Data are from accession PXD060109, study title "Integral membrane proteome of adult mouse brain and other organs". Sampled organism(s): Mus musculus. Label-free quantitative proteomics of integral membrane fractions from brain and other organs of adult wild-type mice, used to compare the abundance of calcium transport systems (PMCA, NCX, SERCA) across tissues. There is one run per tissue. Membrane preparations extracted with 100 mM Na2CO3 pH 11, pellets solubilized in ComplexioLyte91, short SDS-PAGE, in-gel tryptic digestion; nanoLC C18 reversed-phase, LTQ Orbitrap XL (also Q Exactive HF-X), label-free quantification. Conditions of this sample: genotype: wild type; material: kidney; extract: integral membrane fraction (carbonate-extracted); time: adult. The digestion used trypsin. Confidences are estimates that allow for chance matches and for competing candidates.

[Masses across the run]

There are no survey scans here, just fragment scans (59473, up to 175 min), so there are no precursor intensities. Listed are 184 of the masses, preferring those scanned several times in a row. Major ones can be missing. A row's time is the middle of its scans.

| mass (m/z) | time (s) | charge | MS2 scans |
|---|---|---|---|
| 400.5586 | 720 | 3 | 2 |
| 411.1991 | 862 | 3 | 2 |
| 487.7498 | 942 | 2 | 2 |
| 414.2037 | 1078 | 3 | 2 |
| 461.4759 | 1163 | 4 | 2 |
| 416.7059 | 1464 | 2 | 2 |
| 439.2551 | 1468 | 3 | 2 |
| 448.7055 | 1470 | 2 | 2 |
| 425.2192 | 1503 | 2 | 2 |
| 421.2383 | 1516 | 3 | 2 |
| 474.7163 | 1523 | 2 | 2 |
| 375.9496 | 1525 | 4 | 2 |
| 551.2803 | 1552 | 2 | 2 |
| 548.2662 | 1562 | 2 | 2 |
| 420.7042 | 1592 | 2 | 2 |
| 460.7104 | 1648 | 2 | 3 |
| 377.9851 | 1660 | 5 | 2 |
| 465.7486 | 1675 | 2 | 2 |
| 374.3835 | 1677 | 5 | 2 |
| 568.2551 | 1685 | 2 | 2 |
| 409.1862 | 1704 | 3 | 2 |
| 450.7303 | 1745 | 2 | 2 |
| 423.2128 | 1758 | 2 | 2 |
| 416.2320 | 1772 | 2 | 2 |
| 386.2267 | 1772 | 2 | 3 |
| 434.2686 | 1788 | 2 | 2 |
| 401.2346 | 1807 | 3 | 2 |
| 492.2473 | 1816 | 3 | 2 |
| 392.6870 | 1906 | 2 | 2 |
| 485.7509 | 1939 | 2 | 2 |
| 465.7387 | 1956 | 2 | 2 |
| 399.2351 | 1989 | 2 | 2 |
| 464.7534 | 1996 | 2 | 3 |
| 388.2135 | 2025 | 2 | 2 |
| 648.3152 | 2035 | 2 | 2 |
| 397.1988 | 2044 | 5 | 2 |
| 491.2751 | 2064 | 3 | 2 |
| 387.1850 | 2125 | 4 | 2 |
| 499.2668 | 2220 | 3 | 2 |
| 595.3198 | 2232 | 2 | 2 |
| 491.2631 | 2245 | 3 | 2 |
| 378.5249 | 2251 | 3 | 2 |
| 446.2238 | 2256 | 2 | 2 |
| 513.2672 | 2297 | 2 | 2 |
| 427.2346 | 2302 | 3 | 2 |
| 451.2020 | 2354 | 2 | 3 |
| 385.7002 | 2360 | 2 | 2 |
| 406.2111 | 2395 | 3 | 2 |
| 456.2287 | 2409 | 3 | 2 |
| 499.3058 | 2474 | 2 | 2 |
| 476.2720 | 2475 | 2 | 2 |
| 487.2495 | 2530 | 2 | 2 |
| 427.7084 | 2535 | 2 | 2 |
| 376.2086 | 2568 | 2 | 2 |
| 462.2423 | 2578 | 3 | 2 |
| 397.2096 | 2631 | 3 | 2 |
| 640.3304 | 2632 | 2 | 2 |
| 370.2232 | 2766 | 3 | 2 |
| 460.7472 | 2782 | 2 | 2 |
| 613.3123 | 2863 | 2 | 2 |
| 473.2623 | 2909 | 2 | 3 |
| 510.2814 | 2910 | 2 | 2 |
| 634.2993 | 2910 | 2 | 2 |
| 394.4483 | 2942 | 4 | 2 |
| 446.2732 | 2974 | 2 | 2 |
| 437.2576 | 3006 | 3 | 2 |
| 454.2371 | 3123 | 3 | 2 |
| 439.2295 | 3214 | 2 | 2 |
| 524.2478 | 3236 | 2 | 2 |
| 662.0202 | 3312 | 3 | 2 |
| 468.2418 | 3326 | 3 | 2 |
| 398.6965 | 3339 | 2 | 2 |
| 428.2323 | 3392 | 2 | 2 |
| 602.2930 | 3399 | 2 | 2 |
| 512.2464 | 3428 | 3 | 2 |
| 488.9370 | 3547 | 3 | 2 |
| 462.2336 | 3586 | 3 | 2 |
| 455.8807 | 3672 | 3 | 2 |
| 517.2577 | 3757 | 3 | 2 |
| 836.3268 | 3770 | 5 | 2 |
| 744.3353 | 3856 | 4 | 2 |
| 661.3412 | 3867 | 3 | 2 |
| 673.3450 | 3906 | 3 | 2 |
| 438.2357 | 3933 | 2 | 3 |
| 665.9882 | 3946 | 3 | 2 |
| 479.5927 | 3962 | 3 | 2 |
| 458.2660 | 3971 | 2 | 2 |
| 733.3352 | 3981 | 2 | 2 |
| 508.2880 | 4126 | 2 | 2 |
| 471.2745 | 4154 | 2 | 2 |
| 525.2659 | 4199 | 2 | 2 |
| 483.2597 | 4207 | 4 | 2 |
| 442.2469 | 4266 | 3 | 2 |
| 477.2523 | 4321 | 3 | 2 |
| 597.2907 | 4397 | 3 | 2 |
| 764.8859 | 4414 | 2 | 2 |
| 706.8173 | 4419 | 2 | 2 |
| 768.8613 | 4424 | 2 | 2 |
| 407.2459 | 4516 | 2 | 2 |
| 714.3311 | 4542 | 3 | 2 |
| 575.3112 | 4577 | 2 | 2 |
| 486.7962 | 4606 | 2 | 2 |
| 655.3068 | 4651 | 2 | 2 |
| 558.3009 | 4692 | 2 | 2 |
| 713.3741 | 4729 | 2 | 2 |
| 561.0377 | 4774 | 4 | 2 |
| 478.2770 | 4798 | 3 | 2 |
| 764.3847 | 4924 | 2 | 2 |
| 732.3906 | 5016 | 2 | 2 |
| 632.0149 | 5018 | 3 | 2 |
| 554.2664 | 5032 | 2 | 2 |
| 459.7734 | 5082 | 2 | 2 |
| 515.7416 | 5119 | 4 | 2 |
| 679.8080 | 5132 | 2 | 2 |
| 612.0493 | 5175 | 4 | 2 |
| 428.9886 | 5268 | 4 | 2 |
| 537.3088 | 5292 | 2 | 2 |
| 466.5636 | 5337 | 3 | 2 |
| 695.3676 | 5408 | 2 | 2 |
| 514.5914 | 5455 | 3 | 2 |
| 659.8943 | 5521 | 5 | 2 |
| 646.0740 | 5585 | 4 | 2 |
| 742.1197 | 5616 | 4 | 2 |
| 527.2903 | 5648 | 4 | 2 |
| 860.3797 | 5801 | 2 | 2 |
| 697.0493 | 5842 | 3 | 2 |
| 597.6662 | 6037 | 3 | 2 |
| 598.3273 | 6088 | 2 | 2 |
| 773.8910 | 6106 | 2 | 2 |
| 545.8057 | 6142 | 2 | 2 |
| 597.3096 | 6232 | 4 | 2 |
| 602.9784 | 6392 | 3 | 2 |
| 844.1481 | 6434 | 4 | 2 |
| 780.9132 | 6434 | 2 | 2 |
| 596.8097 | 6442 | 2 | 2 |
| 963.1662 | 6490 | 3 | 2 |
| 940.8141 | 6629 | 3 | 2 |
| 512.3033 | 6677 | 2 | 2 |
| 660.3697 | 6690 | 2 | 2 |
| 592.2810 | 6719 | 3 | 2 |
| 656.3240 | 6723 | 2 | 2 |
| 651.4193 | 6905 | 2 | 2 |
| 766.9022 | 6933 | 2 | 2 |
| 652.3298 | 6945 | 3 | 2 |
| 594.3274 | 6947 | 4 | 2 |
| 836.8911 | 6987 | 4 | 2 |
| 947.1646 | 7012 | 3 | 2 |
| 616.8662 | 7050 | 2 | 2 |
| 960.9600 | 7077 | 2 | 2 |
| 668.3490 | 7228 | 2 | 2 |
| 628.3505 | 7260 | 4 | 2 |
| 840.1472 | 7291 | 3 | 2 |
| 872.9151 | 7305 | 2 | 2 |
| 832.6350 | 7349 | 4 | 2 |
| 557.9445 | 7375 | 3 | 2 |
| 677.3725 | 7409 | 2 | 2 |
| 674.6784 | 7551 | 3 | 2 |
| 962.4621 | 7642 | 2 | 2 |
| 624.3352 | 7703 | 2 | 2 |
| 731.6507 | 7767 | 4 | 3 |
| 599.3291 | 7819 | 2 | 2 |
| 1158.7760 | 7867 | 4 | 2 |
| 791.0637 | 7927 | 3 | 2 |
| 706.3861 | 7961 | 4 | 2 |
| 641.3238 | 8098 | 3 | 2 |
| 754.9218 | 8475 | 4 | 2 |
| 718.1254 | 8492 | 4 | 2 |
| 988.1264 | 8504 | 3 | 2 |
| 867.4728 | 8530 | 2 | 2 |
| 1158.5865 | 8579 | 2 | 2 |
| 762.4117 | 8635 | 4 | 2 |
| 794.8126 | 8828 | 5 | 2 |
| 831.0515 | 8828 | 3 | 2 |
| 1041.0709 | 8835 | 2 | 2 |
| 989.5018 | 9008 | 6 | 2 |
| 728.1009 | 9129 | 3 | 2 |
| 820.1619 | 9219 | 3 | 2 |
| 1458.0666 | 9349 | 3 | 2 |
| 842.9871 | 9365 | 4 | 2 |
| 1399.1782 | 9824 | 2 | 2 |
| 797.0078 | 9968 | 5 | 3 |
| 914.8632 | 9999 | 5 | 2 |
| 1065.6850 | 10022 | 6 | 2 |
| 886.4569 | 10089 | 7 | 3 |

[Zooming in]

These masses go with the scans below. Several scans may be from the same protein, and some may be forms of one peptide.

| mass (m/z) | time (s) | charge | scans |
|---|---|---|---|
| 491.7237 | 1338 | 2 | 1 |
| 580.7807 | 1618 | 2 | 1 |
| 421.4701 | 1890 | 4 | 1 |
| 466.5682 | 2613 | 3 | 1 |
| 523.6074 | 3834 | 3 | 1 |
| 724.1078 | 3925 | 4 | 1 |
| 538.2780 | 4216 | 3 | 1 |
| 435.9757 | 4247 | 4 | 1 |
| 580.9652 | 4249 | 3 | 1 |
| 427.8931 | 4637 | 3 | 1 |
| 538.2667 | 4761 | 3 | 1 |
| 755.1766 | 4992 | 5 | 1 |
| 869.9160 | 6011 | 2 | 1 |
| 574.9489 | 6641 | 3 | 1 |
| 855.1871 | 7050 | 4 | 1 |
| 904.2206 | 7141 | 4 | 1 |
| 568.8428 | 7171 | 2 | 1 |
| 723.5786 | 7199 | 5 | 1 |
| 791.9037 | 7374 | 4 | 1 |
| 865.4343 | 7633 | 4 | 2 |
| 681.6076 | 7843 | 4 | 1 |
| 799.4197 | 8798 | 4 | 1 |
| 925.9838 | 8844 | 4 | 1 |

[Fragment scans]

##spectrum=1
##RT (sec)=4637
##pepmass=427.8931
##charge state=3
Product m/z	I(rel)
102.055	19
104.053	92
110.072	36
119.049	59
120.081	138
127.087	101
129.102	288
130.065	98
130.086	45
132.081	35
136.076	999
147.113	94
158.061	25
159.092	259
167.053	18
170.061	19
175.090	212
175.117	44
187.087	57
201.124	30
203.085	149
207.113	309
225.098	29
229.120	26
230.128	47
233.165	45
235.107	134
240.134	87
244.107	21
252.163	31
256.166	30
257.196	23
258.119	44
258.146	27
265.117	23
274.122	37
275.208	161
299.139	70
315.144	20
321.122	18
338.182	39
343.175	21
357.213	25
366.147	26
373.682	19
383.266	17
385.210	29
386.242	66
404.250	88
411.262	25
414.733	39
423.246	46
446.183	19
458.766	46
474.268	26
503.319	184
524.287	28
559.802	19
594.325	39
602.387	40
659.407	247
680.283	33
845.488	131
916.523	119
Call: YAMAWGVVEKK (confidence 99%)
From: Serine beta-lactamase-like protein LACTB, mitochondrial (Lactb, Q9EP89)
Annotation: 102.055 = immonium E, 104.053 = immonium M, 129.102 = y1-H2O, 130.086 = y1-NH3, 136.076 = immonium Y, 147.113 = y1, 159.092 = immonium W, 175.090 = int. AM-CO, 201.124 = int. VE-CO, 203.085 = int. AM, 207.113 = a2, 229.120 = int. VE, 235.107 = b2, 240.134 = int. EK-H2O, 244.107 = int. WG, 252.163 = y4^2+, 256.166 = int. GVV, 257.196 = y2-H2O, 258.146 = int. EK, 274.122 = int. AMA, 275.208 = y2, 315.144 = int. AWG, 343.175 = int. WGV, 357.213 = int. VEK, 366.147 = b3, 385.210 = int. GVVE, 386.242 = y3-H2O, 404.250 = y3, 414.733 = y7-NH3^2+, 423.246 = y7^2+, 446.183 = int. MAWG, 458.766 = y8^2+, 503.319 = y4, 524.287 = y9^2+, 559.802 = y10^2+, 602.387 = y5, 659.407 = y6, 680.283 = b6, 845.488 = y7, 916.523 = y8

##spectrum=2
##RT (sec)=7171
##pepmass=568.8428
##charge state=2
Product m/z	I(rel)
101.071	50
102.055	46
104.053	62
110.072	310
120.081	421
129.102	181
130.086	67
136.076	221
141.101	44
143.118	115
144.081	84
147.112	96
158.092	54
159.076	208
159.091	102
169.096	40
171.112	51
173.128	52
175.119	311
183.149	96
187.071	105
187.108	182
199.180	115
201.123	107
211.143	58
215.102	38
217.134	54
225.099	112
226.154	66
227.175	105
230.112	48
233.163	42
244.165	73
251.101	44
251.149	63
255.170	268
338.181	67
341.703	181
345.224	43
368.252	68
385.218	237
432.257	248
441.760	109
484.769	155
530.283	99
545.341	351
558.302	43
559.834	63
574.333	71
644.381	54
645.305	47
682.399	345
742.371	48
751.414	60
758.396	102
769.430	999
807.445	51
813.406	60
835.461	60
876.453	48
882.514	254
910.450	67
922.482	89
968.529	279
Call: [Formyl]-LLISHLSGIR (confidence 90%)
From: Serine beta-lactamase-like protein LACTB, mitochondrial (Lactb, Q9EP89)
Annotation: 110.072 = immonium H, 143.118 = int. GI-CO, 158.092 = y1-NH3, 171.112 = int. GI, 173.128 = int. IS-CO, 175.119 = y1, 201.123 = int. IS, 225.099 = int. SH, 227.175 = a2, 251.149 = int. HL, 255.170 = b2, 338.181 = int. ISH, 341.703 = y6^2+, 345.224 = y3, 368.252 = b3, 385.218 = y7^2+, 432.257 = y4, 441.760 = y8^2+, 545.341 = y5, 559.834 = p-H2O^2+, 574.333 = b5-H2O, 682.399 = y6, 751.414 = y7-H2O, 769.430 = y7, 882.514 = y8

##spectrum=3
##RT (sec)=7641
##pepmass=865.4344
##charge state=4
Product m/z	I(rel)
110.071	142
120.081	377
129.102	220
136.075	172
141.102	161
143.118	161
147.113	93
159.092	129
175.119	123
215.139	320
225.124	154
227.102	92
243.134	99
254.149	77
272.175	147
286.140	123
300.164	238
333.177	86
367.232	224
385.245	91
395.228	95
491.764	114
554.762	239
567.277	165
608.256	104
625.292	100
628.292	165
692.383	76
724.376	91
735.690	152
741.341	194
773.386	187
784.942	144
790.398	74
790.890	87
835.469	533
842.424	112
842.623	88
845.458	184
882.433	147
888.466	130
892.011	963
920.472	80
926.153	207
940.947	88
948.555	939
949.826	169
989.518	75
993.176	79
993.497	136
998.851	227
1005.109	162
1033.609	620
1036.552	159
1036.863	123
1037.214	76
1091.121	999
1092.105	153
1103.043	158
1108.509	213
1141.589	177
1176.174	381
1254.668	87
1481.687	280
Call: LWEAGKLDLDLPVQHYVPEFPEKEYEGEK (confidence 90%)
From: Serine beta-lactamase-like protein LACTB, mitochondrial (Lactb, Q9EP89)
Annotation: 110.071 = immonium H, 120.081 = immonium F, 129.102 = y1-H2O, 136.075 = immonium Y, 147.113 = y1, 159.092 = immonium W, 272.175 = a2, 333.177 = y3, 554.762 = y9^2+, 608.256 = y5-NH3, 625.292 = y5, 628.292 = y10^2+, 692.383 = b18^3+, 724.376 = int. PVQHYV, 735.690 = y18^3+, 741.341 = y12^2+, 773.386 = y19^3+, 790.890 = y13^2+, 882.433 = y7, 940.947 = y15^2+, 989.518 = b17^2+, 1103.043 = y18^2+, 1108.509 = y9, 1141.589 = b10, 1254.668 = b11, 1481.687 = y12

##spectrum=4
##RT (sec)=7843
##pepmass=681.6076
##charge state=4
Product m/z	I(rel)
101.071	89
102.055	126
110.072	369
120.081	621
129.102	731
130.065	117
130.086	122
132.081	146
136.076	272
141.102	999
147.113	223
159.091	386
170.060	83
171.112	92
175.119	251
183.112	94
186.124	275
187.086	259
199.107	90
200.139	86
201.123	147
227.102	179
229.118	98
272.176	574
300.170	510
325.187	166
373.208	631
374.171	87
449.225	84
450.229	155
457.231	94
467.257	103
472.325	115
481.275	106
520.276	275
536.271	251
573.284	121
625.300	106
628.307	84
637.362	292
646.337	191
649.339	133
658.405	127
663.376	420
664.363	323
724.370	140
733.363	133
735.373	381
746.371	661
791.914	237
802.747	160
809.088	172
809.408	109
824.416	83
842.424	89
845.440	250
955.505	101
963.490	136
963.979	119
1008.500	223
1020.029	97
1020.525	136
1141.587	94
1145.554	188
Compared with scan 3, the neutral mass is about 735.31 Da lighter. The peaks in common include that scan's b10 and y1. Moved by the same mass, divided by the ion's charge: that scan's y9 to 373.208 (y3 here), y12 to 746.371 (y6 here), y15^2+ to 573.284 (y9^2+ here), y18^2+ to 735.373 (y12^2+ here).
Call: LWEAGKLDLDLPVQHYVPEFPEK (confidence 99%)
From: Serine beta-lactamase-like protein LACTB, mitochondrial (Lactb, Q9EP89)
Annotation: 101.071 = immonium Q, 102.055 = immonium E, 110.072 = immonium H, 120.081 = immonium F, 129.102 = y1-H2O, 130.086 = y1-NH3, 136.076 = immonium Y, 147.113 = y1, 159.091 = immonium W, 186.124 = int. GK, 199.107 = int. PE-CO, 201.123 = int. LD-CO, 227.102 = int. PE, 229.118 = int. LD, 272.176 = a2, 300.170 = b2, 325.187 = int. PVQ, 373.208 = y3, 374.171 = int. PEF, 457.231 = int. LDLD, 520.276 = y4, 573.284 = y9^2+, 628.307 = y10-H2O^2+, 735.373 = y12^2+, 746.371 = y6, 791.914 = y13^2+, 845.440 = y7, 963.490 = y16^2+, 1008.500 = y8, 1020.029 = y17^2+, 1020.525 = y17^2+ iso1, 1141.587 = b10, 1145.554 = y9

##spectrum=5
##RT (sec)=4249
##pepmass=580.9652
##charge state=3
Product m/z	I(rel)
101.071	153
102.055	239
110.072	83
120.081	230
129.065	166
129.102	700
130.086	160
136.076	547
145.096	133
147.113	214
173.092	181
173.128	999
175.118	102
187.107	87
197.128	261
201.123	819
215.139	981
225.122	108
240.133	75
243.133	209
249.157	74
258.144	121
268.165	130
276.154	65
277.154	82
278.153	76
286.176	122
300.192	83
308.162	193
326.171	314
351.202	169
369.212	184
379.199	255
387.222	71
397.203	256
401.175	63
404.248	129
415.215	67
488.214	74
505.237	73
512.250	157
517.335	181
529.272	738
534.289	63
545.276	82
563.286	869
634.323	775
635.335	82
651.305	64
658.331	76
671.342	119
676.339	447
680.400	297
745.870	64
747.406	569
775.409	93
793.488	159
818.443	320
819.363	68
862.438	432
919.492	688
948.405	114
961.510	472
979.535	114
Call: KNDFEQGELYLKEK (confidence 98%)
From: Serine beta-lactamase-like protein LACTB, mitochondrial (Lactb, Q9EP89)
Annotation: 101.071 = immonium Q, 102.055 = immonium E, 120.081 = immonium F, 129.102 = y1-H2O, 130.086 = y1-NH3, 136.076 = immonium Y, 147.113 = y1, 258.144 = y2-H2O, 276.154 = y2, 387.222 = y3-NH3, 401.175 = b7-H2O^2+, 404.248 = y3, 488.214 = b4-NH3, 505.237 = b4, 517.335 = y4, 680.400 = y5, 793.488 = y6, 819.363 = b7, 948.405 = b8, 979.535 = y8
Apparently also in the isolation window: EITALAPSTMK [z=2] - 243.133 = b2, 278.153 = y2, 379.199 = y3, 563.286 = y5, 634.323 = y6, 747.406 = y7, 818.443 = y8, 919.492 = y9

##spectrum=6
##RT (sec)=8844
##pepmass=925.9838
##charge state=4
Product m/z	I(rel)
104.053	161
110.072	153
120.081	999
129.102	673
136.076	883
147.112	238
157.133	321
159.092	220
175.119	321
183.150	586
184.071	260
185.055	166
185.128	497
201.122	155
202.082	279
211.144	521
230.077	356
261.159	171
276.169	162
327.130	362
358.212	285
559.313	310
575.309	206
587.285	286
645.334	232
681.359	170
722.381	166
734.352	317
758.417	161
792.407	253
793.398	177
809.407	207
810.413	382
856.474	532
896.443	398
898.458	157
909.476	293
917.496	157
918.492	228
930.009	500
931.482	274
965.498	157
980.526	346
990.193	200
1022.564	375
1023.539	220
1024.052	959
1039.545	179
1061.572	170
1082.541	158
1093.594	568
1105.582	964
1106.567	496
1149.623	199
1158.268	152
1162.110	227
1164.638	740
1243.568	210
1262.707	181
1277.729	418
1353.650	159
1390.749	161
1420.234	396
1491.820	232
Call: NDPLFFKPGSQFLYSTFGYTLLAAIVERASGYK (confidence 99%)
From: Serine beta-lactamase-like protein LACTB, mitochondrial (Lactb, Q9EP89)
Annotation: 120.081 = immonium F, 129.102 = y1-H2O, 136.076 = immonium Y, 147.112 = y1, 157.133 = int. LA-CO, 183.150 = int. PL-CO, 185.128 = int. LA, 202.082 = a2, 211.144 = int. PL, 230.077 = b2, 261.159 = int. LF, 276.169 = int. FK, 327.130 = b3, 358.212 = int. PLF, 587.285 = b5, 681.359 = y6, 734.352 = b6, 792.407 = y7-H2O, 793.398 = y7-NH3, 810.413 = y7, 856.474 = y16^2+, 909.476 = y8, 930.009 = y17^2+, 980.526 = y18^2+, 1022.564 = y9, 1024.052 = y19^2+, 1093.594 = y10, 1105.582 = y20^2+, 1162.110 = y21^2+, 1164.638 = y11, 1277.729 = y12, 1420.234 = y26^2+

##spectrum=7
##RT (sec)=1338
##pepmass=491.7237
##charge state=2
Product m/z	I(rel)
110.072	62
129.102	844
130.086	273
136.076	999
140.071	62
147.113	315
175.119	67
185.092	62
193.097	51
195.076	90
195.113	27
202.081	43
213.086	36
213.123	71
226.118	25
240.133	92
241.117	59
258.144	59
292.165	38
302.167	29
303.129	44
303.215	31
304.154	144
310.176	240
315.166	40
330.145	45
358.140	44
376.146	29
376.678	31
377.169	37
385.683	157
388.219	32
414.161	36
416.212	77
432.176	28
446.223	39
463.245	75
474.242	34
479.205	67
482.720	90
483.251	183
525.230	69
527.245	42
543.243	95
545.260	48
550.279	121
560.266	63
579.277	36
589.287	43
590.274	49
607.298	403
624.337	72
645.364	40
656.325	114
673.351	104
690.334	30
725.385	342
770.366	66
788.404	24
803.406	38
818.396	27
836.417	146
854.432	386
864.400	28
Call: [Gln->pyro-Glu]-QTYGSC[Carbamidomethyl]RK (confidence 99%)
From: Serine beta-lactamase-like protein LACTB, mitochondrial (Lactb, Q9EP89)
Annotation: 129.102 = y1-H2O, 130.086 = y1-NH3, 136.076 = immonium Y, 147.113 = y1, 185.092 = a2, 195.076 = b2-H2O, 213.086 = b2, 303.215 = y2, 304.154 = y5^2+, 358.140 = b3-H2O, 376.146 = b3, 376.678 = y6-H2O^2+, 377.169 = y6-NH3^2+, 385.683 = y6^2+, 446.223 = y3-NH3, 463.245 = y3, 482.720 = p-H2O^2+, 550.279 = y4, 589.287 = y5-H2O, 590.274 = y5-NH3, 607.298 = y5, 770.366 = y6
Apparently also in the isolation window: KETSNLYK [z=2] - 258.144 = b2, 310.176 = y2, 560.266 = b5, 624.337 = y5, 673.351 = b6, 725.385 = y6, 836.417 = b7, 854.432 = y7

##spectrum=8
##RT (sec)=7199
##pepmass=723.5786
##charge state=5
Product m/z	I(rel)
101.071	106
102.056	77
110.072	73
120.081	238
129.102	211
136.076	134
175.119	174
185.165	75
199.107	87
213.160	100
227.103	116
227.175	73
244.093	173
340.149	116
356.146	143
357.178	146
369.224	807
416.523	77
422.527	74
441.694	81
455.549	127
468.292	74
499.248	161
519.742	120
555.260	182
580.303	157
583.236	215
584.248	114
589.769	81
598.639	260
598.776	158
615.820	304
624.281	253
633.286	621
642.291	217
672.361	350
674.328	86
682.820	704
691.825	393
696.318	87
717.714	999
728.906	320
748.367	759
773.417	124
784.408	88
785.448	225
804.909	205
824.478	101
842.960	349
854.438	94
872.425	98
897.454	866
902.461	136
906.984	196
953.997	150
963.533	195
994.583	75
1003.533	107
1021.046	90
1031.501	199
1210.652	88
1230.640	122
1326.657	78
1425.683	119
Call: HYASHTGGAVGASSVLLVLPEELDSEAVNNKVPPR (confidence 99%)
From: Serine beta-lactamase-like protein LACTB, mitochondrial (Lactb, Q9EP89)
Annotation: 102.056 = immonium E, 110.072 = immonium H, 136.076 = immonium Y, 175.119 = y1, 185.165 = int. VL-CO, 199.107 = int. PE-CO, 213.160 = int. VL, 227.103 = int. PE, 227.175 = int. LL, 340.149 = b6-H2O^2+, 356.146 = int. PEE, 369.224 = y3, 441.694 = b9^2+, 468.292 = y4, 499.248 = b16^3+, 519.742 = b11^2+, 555.260 = b12^2+, 589.769 = b13-H2O^2+, 598.639 = y16^3+, 598.776 = b13^2+, 633.286 = b14-H2O^2+, 642.291 = b14^2+, 682.820 = b15-H2O^2+, 691.825 = b15^2+, 748.367 = b16^2+, 784.408 = y14^2+, 804.909 = b17^2+, 824.478 = y7, 854.438 = b18^2+, 897.454 = y16^2+, 953.997 = y17^2+, 994.583 = y9, 1003.533 = y18^2+, 1210.652 = y11
Apparently also in the isolation window: QDLQDLLIAKEEQEDLLR [z=3] - 244.093 = b2, 357.178 = b3, 773.417 = y6, 902.461 = y7, 1031.501 = y8, 1230.640 = y10

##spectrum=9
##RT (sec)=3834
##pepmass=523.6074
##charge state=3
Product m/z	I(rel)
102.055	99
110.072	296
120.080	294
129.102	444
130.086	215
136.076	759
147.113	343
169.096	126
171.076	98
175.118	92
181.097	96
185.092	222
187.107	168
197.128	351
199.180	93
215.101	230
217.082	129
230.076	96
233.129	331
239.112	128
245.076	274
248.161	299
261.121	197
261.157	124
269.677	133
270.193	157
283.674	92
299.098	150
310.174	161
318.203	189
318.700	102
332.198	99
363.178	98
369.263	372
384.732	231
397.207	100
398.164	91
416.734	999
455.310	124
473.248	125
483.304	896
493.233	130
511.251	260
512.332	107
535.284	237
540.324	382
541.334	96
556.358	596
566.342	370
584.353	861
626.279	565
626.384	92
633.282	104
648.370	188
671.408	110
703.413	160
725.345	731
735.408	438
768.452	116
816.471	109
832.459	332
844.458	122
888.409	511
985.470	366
Call: RLVNTPYVDNSYK (confidence 99%)
From: Serine beta-lactamase-like protein LACTB, mitochondrial (Lactb, Q9EP89)
Annotation: 129.102 = y1-H2O, 130.086 = y1-NH3, 136.076 = immonium Y, 147.113 = y1, 187.107 = int. VD-CO, 215.101 = int. VD, 230.076 = int. DN, 233.129 = int. PY-CO, 261.121 = int. PY, 270.193 = b2, 283.674 = b5-H2O^2+, 310.174 = y2, 332.198 = b6-H2O^2+, 363.178 = y6^2+, 369.263 = b3, 397.207 = y3, 455.310 = a4, 483.304 = b4, 493.233 = y8^2+, 511.251 = y4, 556.358 = a5, 566.342 = b5-H2O, 584.353 = b5, 626.279 = y5, 725.345 = y6, 816.471 = a7, 844.458 = b7, 888.409 = y7, 985.470 = y8

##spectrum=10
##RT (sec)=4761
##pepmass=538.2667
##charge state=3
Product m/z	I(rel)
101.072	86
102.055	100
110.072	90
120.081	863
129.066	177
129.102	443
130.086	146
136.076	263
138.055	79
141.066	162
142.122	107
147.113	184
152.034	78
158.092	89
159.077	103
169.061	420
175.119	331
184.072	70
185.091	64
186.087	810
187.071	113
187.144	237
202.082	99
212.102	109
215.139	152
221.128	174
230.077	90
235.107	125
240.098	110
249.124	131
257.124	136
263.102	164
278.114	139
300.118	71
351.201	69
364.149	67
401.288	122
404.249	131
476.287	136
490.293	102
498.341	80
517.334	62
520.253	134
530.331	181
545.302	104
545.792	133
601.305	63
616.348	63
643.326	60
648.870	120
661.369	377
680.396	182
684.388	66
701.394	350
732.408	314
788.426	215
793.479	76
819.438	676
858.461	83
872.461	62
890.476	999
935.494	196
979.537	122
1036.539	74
Relative to scan 5, the neutral mass is about 128.10 Da lighter. The peaks in common include that scan's y1, y3, y4, y5, y6 and y8.
Call: NDFEQGELYLKEK (confidence 99%)
From: Serine beta-lactamase-like protein LACTB, mitochondrial (Lactb, Q9EP89)
Annotation: 101.072 = immonium Q, 102.055 = immonium E, 120.081 = immonium F, 129.102 = y1-H2O, 130.086 = y1-NH3, 136.076 = immonium Y, 147.113 = y1, 202.082 = a2, 230.077 = b2, 404.249 = y3, 517.334 = y4, 545.302 = y9-H2O^2+, 545.792 = y9-NH3^2+, 680.396 = y5, 793.479 = y6, 979.537 = y8
Apparently also in the isolation window: GQASAMELLR [z=2] - 175.119 = y1, 186.087 = b2, 257.124 = b3, 401.288 = y3, 530.331 = y4, 661.369 = y5, 732.408 = y6, 819.438 = y7, 890.476 = y8

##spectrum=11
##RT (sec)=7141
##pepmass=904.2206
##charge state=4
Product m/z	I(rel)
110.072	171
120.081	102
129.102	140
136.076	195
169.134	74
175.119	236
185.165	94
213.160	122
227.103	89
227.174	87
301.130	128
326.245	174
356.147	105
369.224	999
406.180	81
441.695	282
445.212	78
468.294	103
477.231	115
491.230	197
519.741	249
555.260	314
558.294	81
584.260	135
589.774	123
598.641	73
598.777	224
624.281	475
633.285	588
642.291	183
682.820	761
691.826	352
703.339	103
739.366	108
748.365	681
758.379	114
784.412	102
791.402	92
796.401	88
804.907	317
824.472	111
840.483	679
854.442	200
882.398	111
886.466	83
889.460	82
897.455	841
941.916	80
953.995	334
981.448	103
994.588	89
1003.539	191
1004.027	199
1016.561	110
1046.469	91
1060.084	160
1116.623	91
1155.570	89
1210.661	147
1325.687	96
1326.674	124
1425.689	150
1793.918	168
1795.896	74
The same neutral mass as scan 8, at another charge. Shared peaks include that scan's y7, y9, y11, y14^2+, y16^2+, y16^3+, y17^2+ and y18^2+.
Call: HYASHTGGAVGASSVLLVLPEELDSEAVNNKVPPR (confidence 99%)
From: Serine beta-lactamase-like protein LACTB, mitochondrial (Lactb, Q9EP89)
Annotation: 110.072 = immonium H, 136.076 = immonium Y, 175.119 = y1, 185.165 = int. VL-CO, 213.160 = int. VL, 227.103 = int. PE, 227.174 = int. LL, 301.130 = b2, 326.245 = int. VLL, 356.147 = int. PEE, 369.224 = y3, 406.180 = b8^2+, 441.695 = b9^2+, 468.294 = y4, 491.230 = b10^2+, 519.741 = b11^2+, 555.260 = b12^2+, 584.260 = int. PEELD, 589.774 = b13-H2O^2+, 598.641 = y16^3+, 598.777 = b13^2+, 633.285 = b14-H2O^2+, 642.291 = b14^2+, 682.820 = b15-H2O^2+, 691.826 = b15^2+, 739.366 = b16-H2O^2+, 748.365 = b16^2+, 784.412 = y14^2+, 804.907 = b17^2+, 824.472 = y7, 854.442 = b18^2+, 882.398 = b9, 897.455 = y16^2+, 953.995 = y17^2+, 981.448 = b10, 994.588 = y9, 1003.539 = y18^2+, 1060.084 = y19^2+, 1116.623 = y20^2+, 1210.661 = y11, 1325.687 = y12, 1793.918 = y16

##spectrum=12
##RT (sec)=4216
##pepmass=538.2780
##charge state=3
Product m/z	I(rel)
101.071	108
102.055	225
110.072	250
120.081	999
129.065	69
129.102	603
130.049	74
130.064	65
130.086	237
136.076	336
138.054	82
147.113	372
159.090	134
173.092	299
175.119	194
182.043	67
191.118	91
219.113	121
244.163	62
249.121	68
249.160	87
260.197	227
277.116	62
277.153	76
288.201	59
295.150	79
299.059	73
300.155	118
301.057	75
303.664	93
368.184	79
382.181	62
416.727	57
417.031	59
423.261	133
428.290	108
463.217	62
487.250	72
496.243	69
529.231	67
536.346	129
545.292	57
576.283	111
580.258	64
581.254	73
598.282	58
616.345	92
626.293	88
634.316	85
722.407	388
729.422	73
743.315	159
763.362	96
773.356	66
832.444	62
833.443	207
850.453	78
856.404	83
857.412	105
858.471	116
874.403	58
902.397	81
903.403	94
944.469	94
Call: KKN[Deamidated]DFEQGELYLK (confidence 95%)
From: Serine beta-lactamase-like protein LACTB, mitochondrial (Lactb, Q9EP89)
Annotation: 101.071 = immonium Q, 102.055 = immonium E, 120.081 = immonium F, 129.102 = b2^2+, 130.086 = y1-NH3, 136.076 = immonium Y, 147.113 = y1, 249.121 = int. FE-CO, 249.160 = int. LY-CO, 260.197 = y2, 277.116 = int. FE, 277.153 = int. LY, 300.155 = int. GEL, 382.181 = b6^2+, 416.727 = y7-H2O^2+, 423.261 = y3, 463.217 = int. GELY, 487.250 = b4, 536.346 = y4, 634.316 = b5, 722.407 = y6, 763.362 = b6, 833.443 = y7-NH3, 874.403 = b7-NH3

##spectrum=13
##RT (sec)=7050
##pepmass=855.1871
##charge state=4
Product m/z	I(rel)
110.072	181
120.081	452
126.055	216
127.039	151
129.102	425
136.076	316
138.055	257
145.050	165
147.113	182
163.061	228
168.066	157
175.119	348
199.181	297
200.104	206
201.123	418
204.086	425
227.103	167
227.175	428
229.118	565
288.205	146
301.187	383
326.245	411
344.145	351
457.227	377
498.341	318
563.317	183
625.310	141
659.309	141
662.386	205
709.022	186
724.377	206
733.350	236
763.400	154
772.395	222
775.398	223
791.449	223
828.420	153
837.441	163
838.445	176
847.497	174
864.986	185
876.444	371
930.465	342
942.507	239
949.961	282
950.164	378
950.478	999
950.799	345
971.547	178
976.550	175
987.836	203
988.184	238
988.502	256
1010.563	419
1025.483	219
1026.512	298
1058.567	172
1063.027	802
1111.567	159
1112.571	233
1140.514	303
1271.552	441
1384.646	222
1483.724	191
Call: LDLDLPVQHYVPEFPEKEYEGEKVSVTTR (confidence 90%)
From: Serine beta-lactamase-like protein LACTB, mitochondrial (Lactb, Q9EP89)
Annotation: 110.072 = immonium H, 120.081 = immonium F, 136.076 = immonium Y, 175.119 = y1, 201.123 = a2, 229.118 = b2, 344.145 = int. DLD, 457.227 = b4, 563.317 = y5, 625.310 = int. PVQHY, 662.386 = y6, 709.022 = y18^3+, 724.377 = int. PVQHYV, 763.400 = y13^2+, 876.444 = y15^2+, 949.961 = y16^2+, 976.550 = y9, 987.836 = y25^3+, 1063.027 = y18^2+, 1112.571 = y19^2+

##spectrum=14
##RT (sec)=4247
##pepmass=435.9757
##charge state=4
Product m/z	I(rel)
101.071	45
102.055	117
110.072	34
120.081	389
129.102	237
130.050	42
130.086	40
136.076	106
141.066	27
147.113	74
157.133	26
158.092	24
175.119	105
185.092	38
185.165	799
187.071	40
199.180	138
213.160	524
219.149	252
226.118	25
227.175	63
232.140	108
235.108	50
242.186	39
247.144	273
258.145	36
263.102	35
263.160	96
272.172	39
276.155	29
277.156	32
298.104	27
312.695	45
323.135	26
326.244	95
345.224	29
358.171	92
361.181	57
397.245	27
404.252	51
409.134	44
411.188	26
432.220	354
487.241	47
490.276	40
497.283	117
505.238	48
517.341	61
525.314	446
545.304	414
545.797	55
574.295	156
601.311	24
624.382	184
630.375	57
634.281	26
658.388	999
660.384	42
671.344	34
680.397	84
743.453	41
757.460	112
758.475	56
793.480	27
Same neutral mass as scan 5, in a different charge state and at about the same time. Shared peaks include scan 5's b4, y1, y2, y3, y5 and y6.
Call: KNDFEQGELYLKEK (confidence 99%)
From: Serine beta-lactamase-like protein LACTB, mitochondrial (Lactb, Q9EP89)
Annotation: 101.071 = immonium Q, 102.055 = immonium E, 120.081 = immonium F, 129.102 = y1-H2O, 130.086 = y1-NH3, 136.076 = immonium Y, 147.113 = y1, 226.118 = b2-NH3, 258.145 = y2-H2O, 276.155 = y2, 358.171 = b3, 397.245 = y6^2+, 404.252 = y3, 490.276 = y8^2+, 505.238 = b4, 545.304 = y9-H2O^2+, 545.797 = y9-NH3^2+, 634.281 = b5, 680.397 = y5, 793.480 = y6
Apparently also in the isolation window: IVLLAEGR [z=2] - 175.119 = y1, 213.160 = b2, 232.140 = y2, 326.244 = b3, 361.181 = y3, 432.220 = y4, 658.388 = y6, 757.460 = y7

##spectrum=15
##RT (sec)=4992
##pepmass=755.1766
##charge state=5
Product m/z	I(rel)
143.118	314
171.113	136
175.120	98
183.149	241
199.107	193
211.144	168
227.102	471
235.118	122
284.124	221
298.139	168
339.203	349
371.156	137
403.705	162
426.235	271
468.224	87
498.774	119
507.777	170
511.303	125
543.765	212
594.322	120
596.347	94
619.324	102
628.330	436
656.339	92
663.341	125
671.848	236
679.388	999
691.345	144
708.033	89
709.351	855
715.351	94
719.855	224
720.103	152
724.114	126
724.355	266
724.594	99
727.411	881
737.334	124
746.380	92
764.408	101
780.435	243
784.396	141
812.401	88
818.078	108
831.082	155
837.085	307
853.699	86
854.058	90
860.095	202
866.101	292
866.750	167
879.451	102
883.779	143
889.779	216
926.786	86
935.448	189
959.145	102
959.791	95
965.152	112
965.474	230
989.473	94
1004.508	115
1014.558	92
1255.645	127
Call: AVPIQSPADPEASGTTELSHEQALSPGSPHTPAPPAAR (confidence 90%)
From: Serine beta-lactamase-like protein LACTB, mitochondrial (Lactb, Q9EP89)
Annotation: 143.118 = a2, 171.113 = b2, 175.120 = y1, 284.124 = int. PAD, 298.139 = int. PEA, 339.203 = int. PIQ, 371.156 = int. SPAD, 426.235 = int. PIQS, 498.774 = y10-H2O^2+, 507.777 = y10^2+, 511.303 = y5, 594.322 = int. PIQSPA, 596.347 = b6, 619.324 = y13-H2O^2+, 628.330 = y13^2+, 663.341 = y14-NH3^2+, 671.848 = y14^2+, 679.388 = y7, 780.435 = y8, 784.396 = y23^3+, 818.078 = y24^3+, 837.085 = y25^3+, 866.101 = y26^3+, 879.451 = b9, 889.779 = y27^3+, 965.152 = y29^3+, 1004.508 = y20^2+, 1014.558 = y10, 1255.645 = y13

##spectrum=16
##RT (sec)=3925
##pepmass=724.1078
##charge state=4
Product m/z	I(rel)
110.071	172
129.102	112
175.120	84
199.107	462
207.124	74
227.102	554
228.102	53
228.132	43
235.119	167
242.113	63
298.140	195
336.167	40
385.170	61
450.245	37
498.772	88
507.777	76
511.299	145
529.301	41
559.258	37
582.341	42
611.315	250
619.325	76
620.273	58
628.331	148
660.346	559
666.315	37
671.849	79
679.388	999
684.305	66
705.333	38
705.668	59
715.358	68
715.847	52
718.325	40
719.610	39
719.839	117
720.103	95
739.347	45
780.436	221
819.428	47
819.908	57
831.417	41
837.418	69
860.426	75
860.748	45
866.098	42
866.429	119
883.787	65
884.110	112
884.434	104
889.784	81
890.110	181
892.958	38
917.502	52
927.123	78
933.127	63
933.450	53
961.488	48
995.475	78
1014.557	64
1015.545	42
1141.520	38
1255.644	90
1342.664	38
Relative to scan 15, this peptide measures about 878.44 Da lighter. Shared peaks include that scan's y8, y10, y10^2+, y13, y13^2+, y14^2+, y26^3+ and y27^3+.
Call: PEASGTTELSHEQALSPGSPHTPAPPAAR (confidence 99%)
From: Serine beta-lactamase-like protein LACTB, mitochondrial (Lactb, Q9EP89)
Annotation: 110.071 = immonium H, 175.120 = y1, 199.107 = a2, 207.124 = int. PH-CO, 227.102 = b2, 235.119 = int. PH, 242.113 = int. SPG, 298.140 = b3, 336.167 = int. PHT, 385.170 = b4, 450.245 = y9-H2O^2+, 498.772 = y10-H2O^2+, 507.777 = y10^2+, 511.299 = y5, 582.341 = y6, 619.325 = y13-H2O^2+, 620.273 = b12^2+, 628.331 = y13^2+, 671.849 = y14^2+, 679.388 = y7, 684.305 = b13^2+, 705.333 = b21^3+, 705.668 = b21^3+ iso1, 719.610 = p-H2O^4+, 719.839 = b14^2+, 780.436 = y8, 819.428 = y17-NH3^2+, 866.098 = y26^3+, 866.429 = y26^3+ iso1, 889.784 = y27^3+, 917.502 = y9, 1014.557 = y10, 1255.644 = y13, 1342.664 = y14

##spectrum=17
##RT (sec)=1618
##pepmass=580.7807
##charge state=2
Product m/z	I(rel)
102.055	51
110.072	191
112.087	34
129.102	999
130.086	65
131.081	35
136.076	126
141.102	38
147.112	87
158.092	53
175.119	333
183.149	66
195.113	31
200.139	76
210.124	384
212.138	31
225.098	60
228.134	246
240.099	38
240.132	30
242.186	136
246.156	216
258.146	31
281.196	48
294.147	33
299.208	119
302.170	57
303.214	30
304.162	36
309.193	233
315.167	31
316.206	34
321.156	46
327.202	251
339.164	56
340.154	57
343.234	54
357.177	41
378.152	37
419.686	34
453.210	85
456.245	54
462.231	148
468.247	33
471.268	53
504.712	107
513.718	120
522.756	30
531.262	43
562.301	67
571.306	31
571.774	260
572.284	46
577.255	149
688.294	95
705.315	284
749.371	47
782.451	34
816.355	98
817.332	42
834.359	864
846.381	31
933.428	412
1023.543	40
Call: [Formyl]-AKVEQDSEAR (confidence 90%)
From: Serine beta-lactamase-like protein LACTB, mitochondrial (Lactb, Q9EP89)
Annotation: 102.055 = immonium E, 112.087 = immonium R-NH3, 158.092 = y1-NH3, 175.119 = y1, 200.139 = a2, 210.124 = b2-H2O, 228.134 = b2, 246.156 = y2, 299.208 = a3, 309.193 = b3-H2O, 327.202 = b3, 339.164 = int. VEQ-H2O, 357.177 = int. VEQ, 456.245 = b4, 462.231 = y4, 522.756 = y9-NH3^2+, 531.262 = y9^2+, 571.774 = p-H2O^2+, 577.255 = y5, 688.294 = y6-NH3, 705.315 = y6, 816.355 = y7-H2O, 817.332 = y7-NH3, 834.359 = y7, 933.428 = y8

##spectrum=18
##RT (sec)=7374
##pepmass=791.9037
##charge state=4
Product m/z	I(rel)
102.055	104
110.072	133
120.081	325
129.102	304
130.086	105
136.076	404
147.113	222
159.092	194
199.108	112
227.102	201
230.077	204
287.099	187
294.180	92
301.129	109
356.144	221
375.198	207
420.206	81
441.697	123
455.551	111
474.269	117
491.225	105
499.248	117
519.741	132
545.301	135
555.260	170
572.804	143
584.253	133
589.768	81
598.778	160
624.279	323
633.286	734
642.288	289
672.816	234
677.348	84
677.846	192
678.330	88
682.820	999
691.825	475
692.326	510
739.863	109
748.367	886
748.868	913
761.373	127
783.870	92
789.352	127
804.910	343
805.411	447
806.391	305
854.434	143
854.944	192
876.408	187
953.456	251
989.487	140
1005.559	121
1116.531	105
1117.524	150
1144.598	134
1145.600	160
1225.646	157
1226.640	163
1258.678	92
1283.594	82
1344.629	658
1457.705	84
Relative to scan 11, this peptide measures about 449.27 Da lighter. Shared peaks include that scan's b11^2+, b12^2+, b13^2+, b14^2+, b15^2+, b16^2+, b17^2+ and b18^2+. Moved by the same mass, divided by the ion's charge: scan 11's y7 to 375.198 (y3 here), y12 to 876.408 (y8 here), y16 to 1344.629 (y12 here), y16^2+ to 672.816 (y12^2+ here).
Call: HYASHTGGAVGASSVLLVLPEELDSEAVNNK (confidence 99%)
From: Serine beta-lactamase-like protein LACTB, mitochondrial (Lactb, Q9EP89)
Annotation: 102.055 = immonium E, 110.072 = immonium H, 129.102 = y1-H2O, 130.086 = y1-NH3, 136.076 = immonium Y, 147.113 = y1, 199.108 = int. PE-CO, 227.102 = int. PE, 301.129 = b2, 356.144 = int. PEE, 375.198 = y3, 441.697 = b9^2+, 474.269 = y4, 491.225 = b10^2+, 499.248 = b16^3+, 519.741 = b11^2+, 545.301 = y5, 555.260 = b12^2+, 584.253 = int. PEELD, 589.768 = b13-H2O^2+, 598.778 = b13^2+, 633.286 = b14-H2O^2+, 642.288 = b14^2+, 672.816 = y12^2+, 682.820 = b15-H2O^2+, 691.825 = b15^2+, 692.326 = b15^2+ iso1, 748.367 = b16^2+, 748.868 = b16^2+ iso1, 761.373 = y7, 804.910 = b17^2+, 805.411 = b17^2+ iso1, 854.434 = b18^2+, 876.408 = y8, 989.487 = y9, 1225.646 = y25-H2O^2+, 1283.594 = b14, 1344.629 = y12, 1457.705 = y13

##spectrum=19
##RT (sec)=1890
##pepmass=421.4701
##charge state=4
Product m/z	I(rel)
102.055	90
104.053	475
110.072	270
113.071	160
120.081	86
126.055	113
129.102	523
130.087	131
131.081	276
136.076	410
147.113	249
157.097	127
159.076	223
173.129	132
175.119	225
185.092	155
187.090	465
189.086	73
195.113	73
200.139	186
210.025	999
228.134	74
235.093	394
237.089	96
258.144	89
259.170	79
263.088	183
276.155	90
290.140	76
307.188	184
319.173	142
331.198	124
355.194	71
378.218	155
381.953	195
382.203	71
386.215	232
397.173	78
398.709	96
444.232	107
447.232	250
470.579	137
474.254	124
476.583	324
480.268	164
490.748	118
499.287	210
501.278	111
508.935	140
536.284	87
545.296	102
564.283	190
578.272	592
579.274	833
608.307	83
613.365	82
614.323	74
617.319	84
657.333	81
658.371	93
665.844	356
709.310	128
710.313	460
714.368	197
Call: GTPPPSDQEKELKEK (confidence 99%)
From: Serine beta-lactamase-like protein LACTB, mitochondrial (Lactb, Q9EP89)
Annotation: 102.055 = immonium E, 129.102 = y1-H2O, 130.087 = y1-NH3, 131.081 = a2, 147.113 = y1, 159.076 = b2, 228.134 = a3, 258.144 = y2-H2O, 259.170 = y4^2+, 276.155 = y2, 381.953 = y13^4+, 382.203 = y13^4+ iso1, 444.232 = y11^3+, 476.583 = y12^3+, 508.935 = y13^3+, 617.319 = y10^2+, 657.333 = y11-NH3^2+, 665.844 = y11^2+, 714.368 = y12^2+
Apparently also in the isolation window: MMMQSGR [z=2] - 175.119 = y1, 263.088 = b2, 319.173 = y3, 447.232 = y4, 578.272 = y5, 709.310 = y6

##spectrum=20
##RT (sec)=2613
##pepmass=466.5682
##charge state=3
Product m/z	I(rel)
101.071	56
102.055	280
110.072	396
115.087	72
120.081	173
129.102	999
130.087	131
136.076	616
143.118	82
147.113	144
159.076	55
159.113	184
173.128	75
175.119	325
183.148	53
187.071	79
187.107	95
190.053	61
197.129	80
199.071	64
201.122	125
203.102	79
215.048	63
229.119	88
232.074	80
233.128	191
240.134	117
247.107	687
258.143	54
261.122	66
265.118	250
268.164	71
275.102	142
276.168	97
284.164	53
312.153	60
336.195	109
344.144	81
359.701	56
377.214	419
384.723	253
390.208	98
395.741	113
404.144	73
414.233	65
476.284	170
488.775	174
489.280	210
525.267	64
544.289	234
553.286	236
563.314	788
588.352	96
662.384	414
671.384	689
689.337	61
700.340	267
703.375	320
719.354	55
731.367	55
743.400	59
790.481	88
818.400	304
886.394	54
Relative to scan 13, this peptide measures about 2020.04 Da lighter. The peaks in common include that scan's y1, y5 and y6.
Call: EYEGEKVSVTTR (confidence 99%)
From: Serine beta-lactamase-like protein LACTB, mitochondrial (Lactb, Q9EP89)
Annotation: 102.055 = a1, 136.076 = immonium Y, 175.119 = y1, 265.118 = a2, 275.102 = b2-H2O, 276.168 = y2, 377.214 = y3, 395.741 = y7^2+, 404.144 = b3-H2O, 414.233 = int. GEKV, 476.284 = y4, 488.775 = y9^2+, 544.289 = y10-H2O^2+, 563.314 = y5, 662.384 = y6, 790.481 = y7
Apparently also in the isolation window: IDDVVNTR [z=2] - 229.119 = b2, 344.144 = b3, 390.208 = y3, 489.280 = y4, 703.375 = y6, 818.400 = y7

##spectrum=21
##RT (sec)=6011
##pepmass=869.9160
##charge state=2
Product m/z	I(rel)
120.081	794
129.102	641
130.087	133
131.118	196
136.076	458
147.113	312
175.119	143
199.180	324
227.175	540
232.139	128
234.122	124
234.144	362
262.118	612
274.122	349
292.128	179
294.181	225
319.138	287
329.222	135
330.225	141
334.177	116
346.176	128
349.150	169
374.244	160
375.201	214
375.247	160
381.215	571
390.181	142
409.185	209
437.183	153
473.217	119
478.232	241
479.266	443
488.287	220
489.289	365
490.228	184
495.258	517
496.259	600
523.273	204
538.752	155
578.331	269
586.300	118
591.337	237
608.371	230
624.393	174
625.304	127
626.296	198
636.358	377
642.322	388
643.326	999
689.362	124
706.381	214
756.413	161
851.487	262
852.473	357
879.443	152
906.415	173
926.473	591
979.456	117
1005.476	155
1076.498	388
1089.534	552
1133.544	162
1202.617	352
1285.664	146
Call: FGNAM[Oxidation]LYGYQVGQFK (confidence 99%)
From: Serine beta-lactamase-like protein LACTB, mitochondrial (Lactb, Q9EP89)
Annotation: 120.081 = immonium F, 129.102 = y1-H2O, 130.087 = y1-NH3, 136.076 = immonium Y, 147.113 = y1, 294.181 = y2, 319.138 = b3, 334.177 = int. LYG, 349.150 = int. GYQ, 390.181 = b4, 473.217 = b5-CH4SO, 479.266 = y4, 578.331 = y5, 586.300 = b6-CH4SO, 689.362 = y6-NH3, 706.381 = y6, 926.473 = y8, 1089.534 = y9, 1202.617 = y10, 1285.664 = y11-CH4SO

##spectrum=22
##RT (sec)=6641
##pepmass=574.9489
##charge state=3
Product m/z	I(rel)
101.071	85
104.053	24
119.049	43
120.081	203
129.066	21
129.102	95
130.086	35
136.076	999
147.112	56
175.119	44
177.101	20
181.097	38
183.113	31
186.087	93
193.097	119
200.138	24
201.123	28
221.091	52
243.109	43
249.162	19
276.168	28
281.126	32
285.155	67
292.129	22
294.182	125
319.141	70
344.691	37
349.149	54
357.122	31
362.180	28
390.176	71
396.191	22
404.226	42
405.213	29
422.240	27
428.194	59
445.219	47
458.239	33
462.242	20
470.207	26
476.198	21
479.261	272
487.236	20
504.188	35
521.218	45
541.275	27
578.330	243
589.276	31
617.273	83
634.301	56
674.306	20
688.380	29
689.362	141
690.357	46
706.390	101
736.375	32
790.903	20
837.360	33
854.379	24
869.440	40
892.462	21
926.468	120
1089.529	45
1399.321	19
Relative to scan 21, the neutral mass is about 15.99 Da lighter. Shared peaks include scan 21's b4, y1, y2, y4, y5, y6, y8 and y9.
Call: FGNAMLYGYQVGQFK (confidence 99%)
From: Serine beta-lactamase-like protein LACTB, mitochondrial (Lactb, Q9EP89)
Annotation: 101.071 = immonium Q, 104.053 = immonium M, 120.081 = immonium F, 129.102 = y1-H2O, 130.086 = y1-NH3, 136.076 = immonium Y, 147.112 = y1, 177.101 = a2, 186.087 = int. NA, 193.097 = int. YG-CO, 221.091 = int. YG, 243.109 = int. GNA, 276.168 = y2-H2O, 285.155 = int. QVG, 292.129 = int. YQ, 294.182 = y2, 319.141 = b3, 349.149 = int. GYQ, 362.180 = a4, 390.176 = b4, 404.226 = y3-H2O, 405.213 = y3-NH3, 422.240 = y3, 479.261 = y4, 504.188 = b5-NH3, 521.218 = b5, 578.330 = y5, 617.273 = b6-NH3, 634.301 = b6, 689.362 = y6-NH3, 706.390 = y6, 837.360 = b8-NH3, 854.379 = b8, 869.440 = y7, 926.468 = y8, 1089.529 = y9

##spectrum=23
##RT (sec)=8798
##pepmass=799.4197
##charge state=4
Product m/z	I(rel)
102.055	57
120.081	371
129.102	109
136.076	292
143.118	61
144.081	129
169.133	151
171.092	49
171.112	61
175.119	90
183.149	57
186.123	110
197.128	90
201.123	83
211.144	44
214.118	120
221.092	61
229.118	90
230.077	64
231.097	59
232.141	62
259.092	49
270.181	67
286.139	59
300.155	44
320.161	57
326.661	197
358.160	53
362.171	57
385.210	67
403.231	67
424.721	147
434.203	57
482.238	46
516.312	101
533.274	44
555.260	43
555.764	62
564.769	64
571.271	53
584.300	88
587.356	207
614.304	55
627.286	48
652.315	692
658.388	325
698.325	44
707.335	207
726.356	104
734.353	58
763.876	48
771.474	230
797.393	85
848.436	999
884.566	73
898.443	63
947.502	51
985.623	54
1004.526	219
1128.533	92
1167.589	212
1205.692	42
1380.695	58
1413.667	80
Compared with scan 6, this peptide measures about 506.26 Da lighter. Shared peaks include that scan's b2 and b6. Moved by the same mass: scan 6's y8 to 403.231 (y3 here), y9 to 516.312 (y4 here), y11 to 658.388 (y6 here), y12 to 771.474 (y7 here).
Call: NDPLFFKPGSQFLYSTFGYTLLAAIVER (confidence 90%)
From: Serine beta-lactamase-like protein LACTB, mitochondrial (Lactb, Q9EP89)
Annotation: 102.055 = immonium E, 120.081 = immonium F, 136.076 = immonium Y, 175.119 = y1, 230.077 = b2, 403.231 = y3, 516.312 = y4, 587.356 = y5, 658.388 = y6, 734.353 = b6, 771.474 = y7, 884.566 = y8, 1205.692 = y11

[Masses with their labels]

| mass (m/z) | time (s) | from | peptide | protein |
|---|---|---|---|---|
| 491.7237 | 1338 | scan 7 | [Gln->pyro-Glu]-QTYGSC[Carbamidomethyl]RK | Lactb |
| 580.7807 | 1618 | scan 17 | [Formyl]-AKVEQDSEAR | Lactb |
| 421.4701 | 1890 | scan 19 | GTPPPSDQEKELKEK | Lactb |
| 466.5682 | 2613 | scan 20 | EYEGEKVSVTTR | Lactb |
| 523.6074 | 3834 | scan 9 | RLVNTPYVDNSYK | Lactb |
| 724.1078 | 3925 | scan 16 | PEASGTTELSHEQALSPGSPHTPAPPAAR | Lactb |
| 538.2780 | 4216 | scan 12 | KKN[Deamidated]DFEQGELYLK | Lactb |
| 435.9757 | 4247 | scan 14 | KNDFEQGELYLKEK | Lactb |
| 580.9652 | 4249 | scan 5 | KNDFEQGELYLKEK | Lactb |
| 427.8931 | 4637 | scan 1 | YAMAWGVVEKK | Lactb |
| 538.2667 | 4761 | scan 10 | NDFEQGELYLKEK | Lactb |
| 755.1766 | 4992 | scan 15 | AVPIQSPADPEASGTTELSHEQALSPGSPHTPAPPAAR | Lactb |
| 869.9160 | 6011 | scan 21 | FGNAM[Oxidation]LYGYQVGQFK | Lactb |
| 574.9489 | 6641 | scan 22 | FGNAMLYGYQVGQFK | Lactb |
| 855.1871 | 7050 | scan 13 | LDLDLPVQHYVPEFPEKEYEGEKVSVTTR | Lactb |
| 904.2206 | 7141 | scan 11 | HYASHTGGAVGASSVLLVLPEELDSEAVNNKVPPR | Lactb |
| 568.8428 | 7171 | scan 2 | [Formyl]-LLISHLSGIR | Lactb |
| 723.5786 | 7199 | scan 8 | HYASHTGGAVGASSVLLVLPEELDSEAVNNKVPPR | Lactb |
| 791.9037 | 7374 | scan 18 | HYASHTGGAVGASSVLLVLPEELDSEAVNNK | Lactb |
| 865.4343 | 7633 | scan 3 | LWEAGKLDLDLPVQHYVPEFPEKEYEGEK | Lactb |
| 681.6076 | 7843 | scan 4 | LWEAGKLDLDLPVQHYVPEFPEK | Lactb |
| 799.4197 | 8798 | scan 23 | NDPLFFKPGSQFLYSTFGYTLLAAIVER | Lactb |
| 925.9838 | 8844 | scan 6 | NDPLFFKPGSQFLYSTFGYTLLAAIVERASGYK | Lactb |

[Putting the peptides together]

- Scans 1, 2, 3, 4, 5, 6, 7, 8, 9, 10, 11, 12, 13, 14, 15, 16, 17, 18, 19, 20, 21, 22 and 23: 20 peptides of Serine beta-lactamase-like protein LACTB, mitochondrial (Lactb, Q9EP89). These scans cover residues 63-100, 175-219, 242-256, 269-278, 287-301, 314-346, 386-398, 414-428, 464-482 and 485-519 of its 551 residues.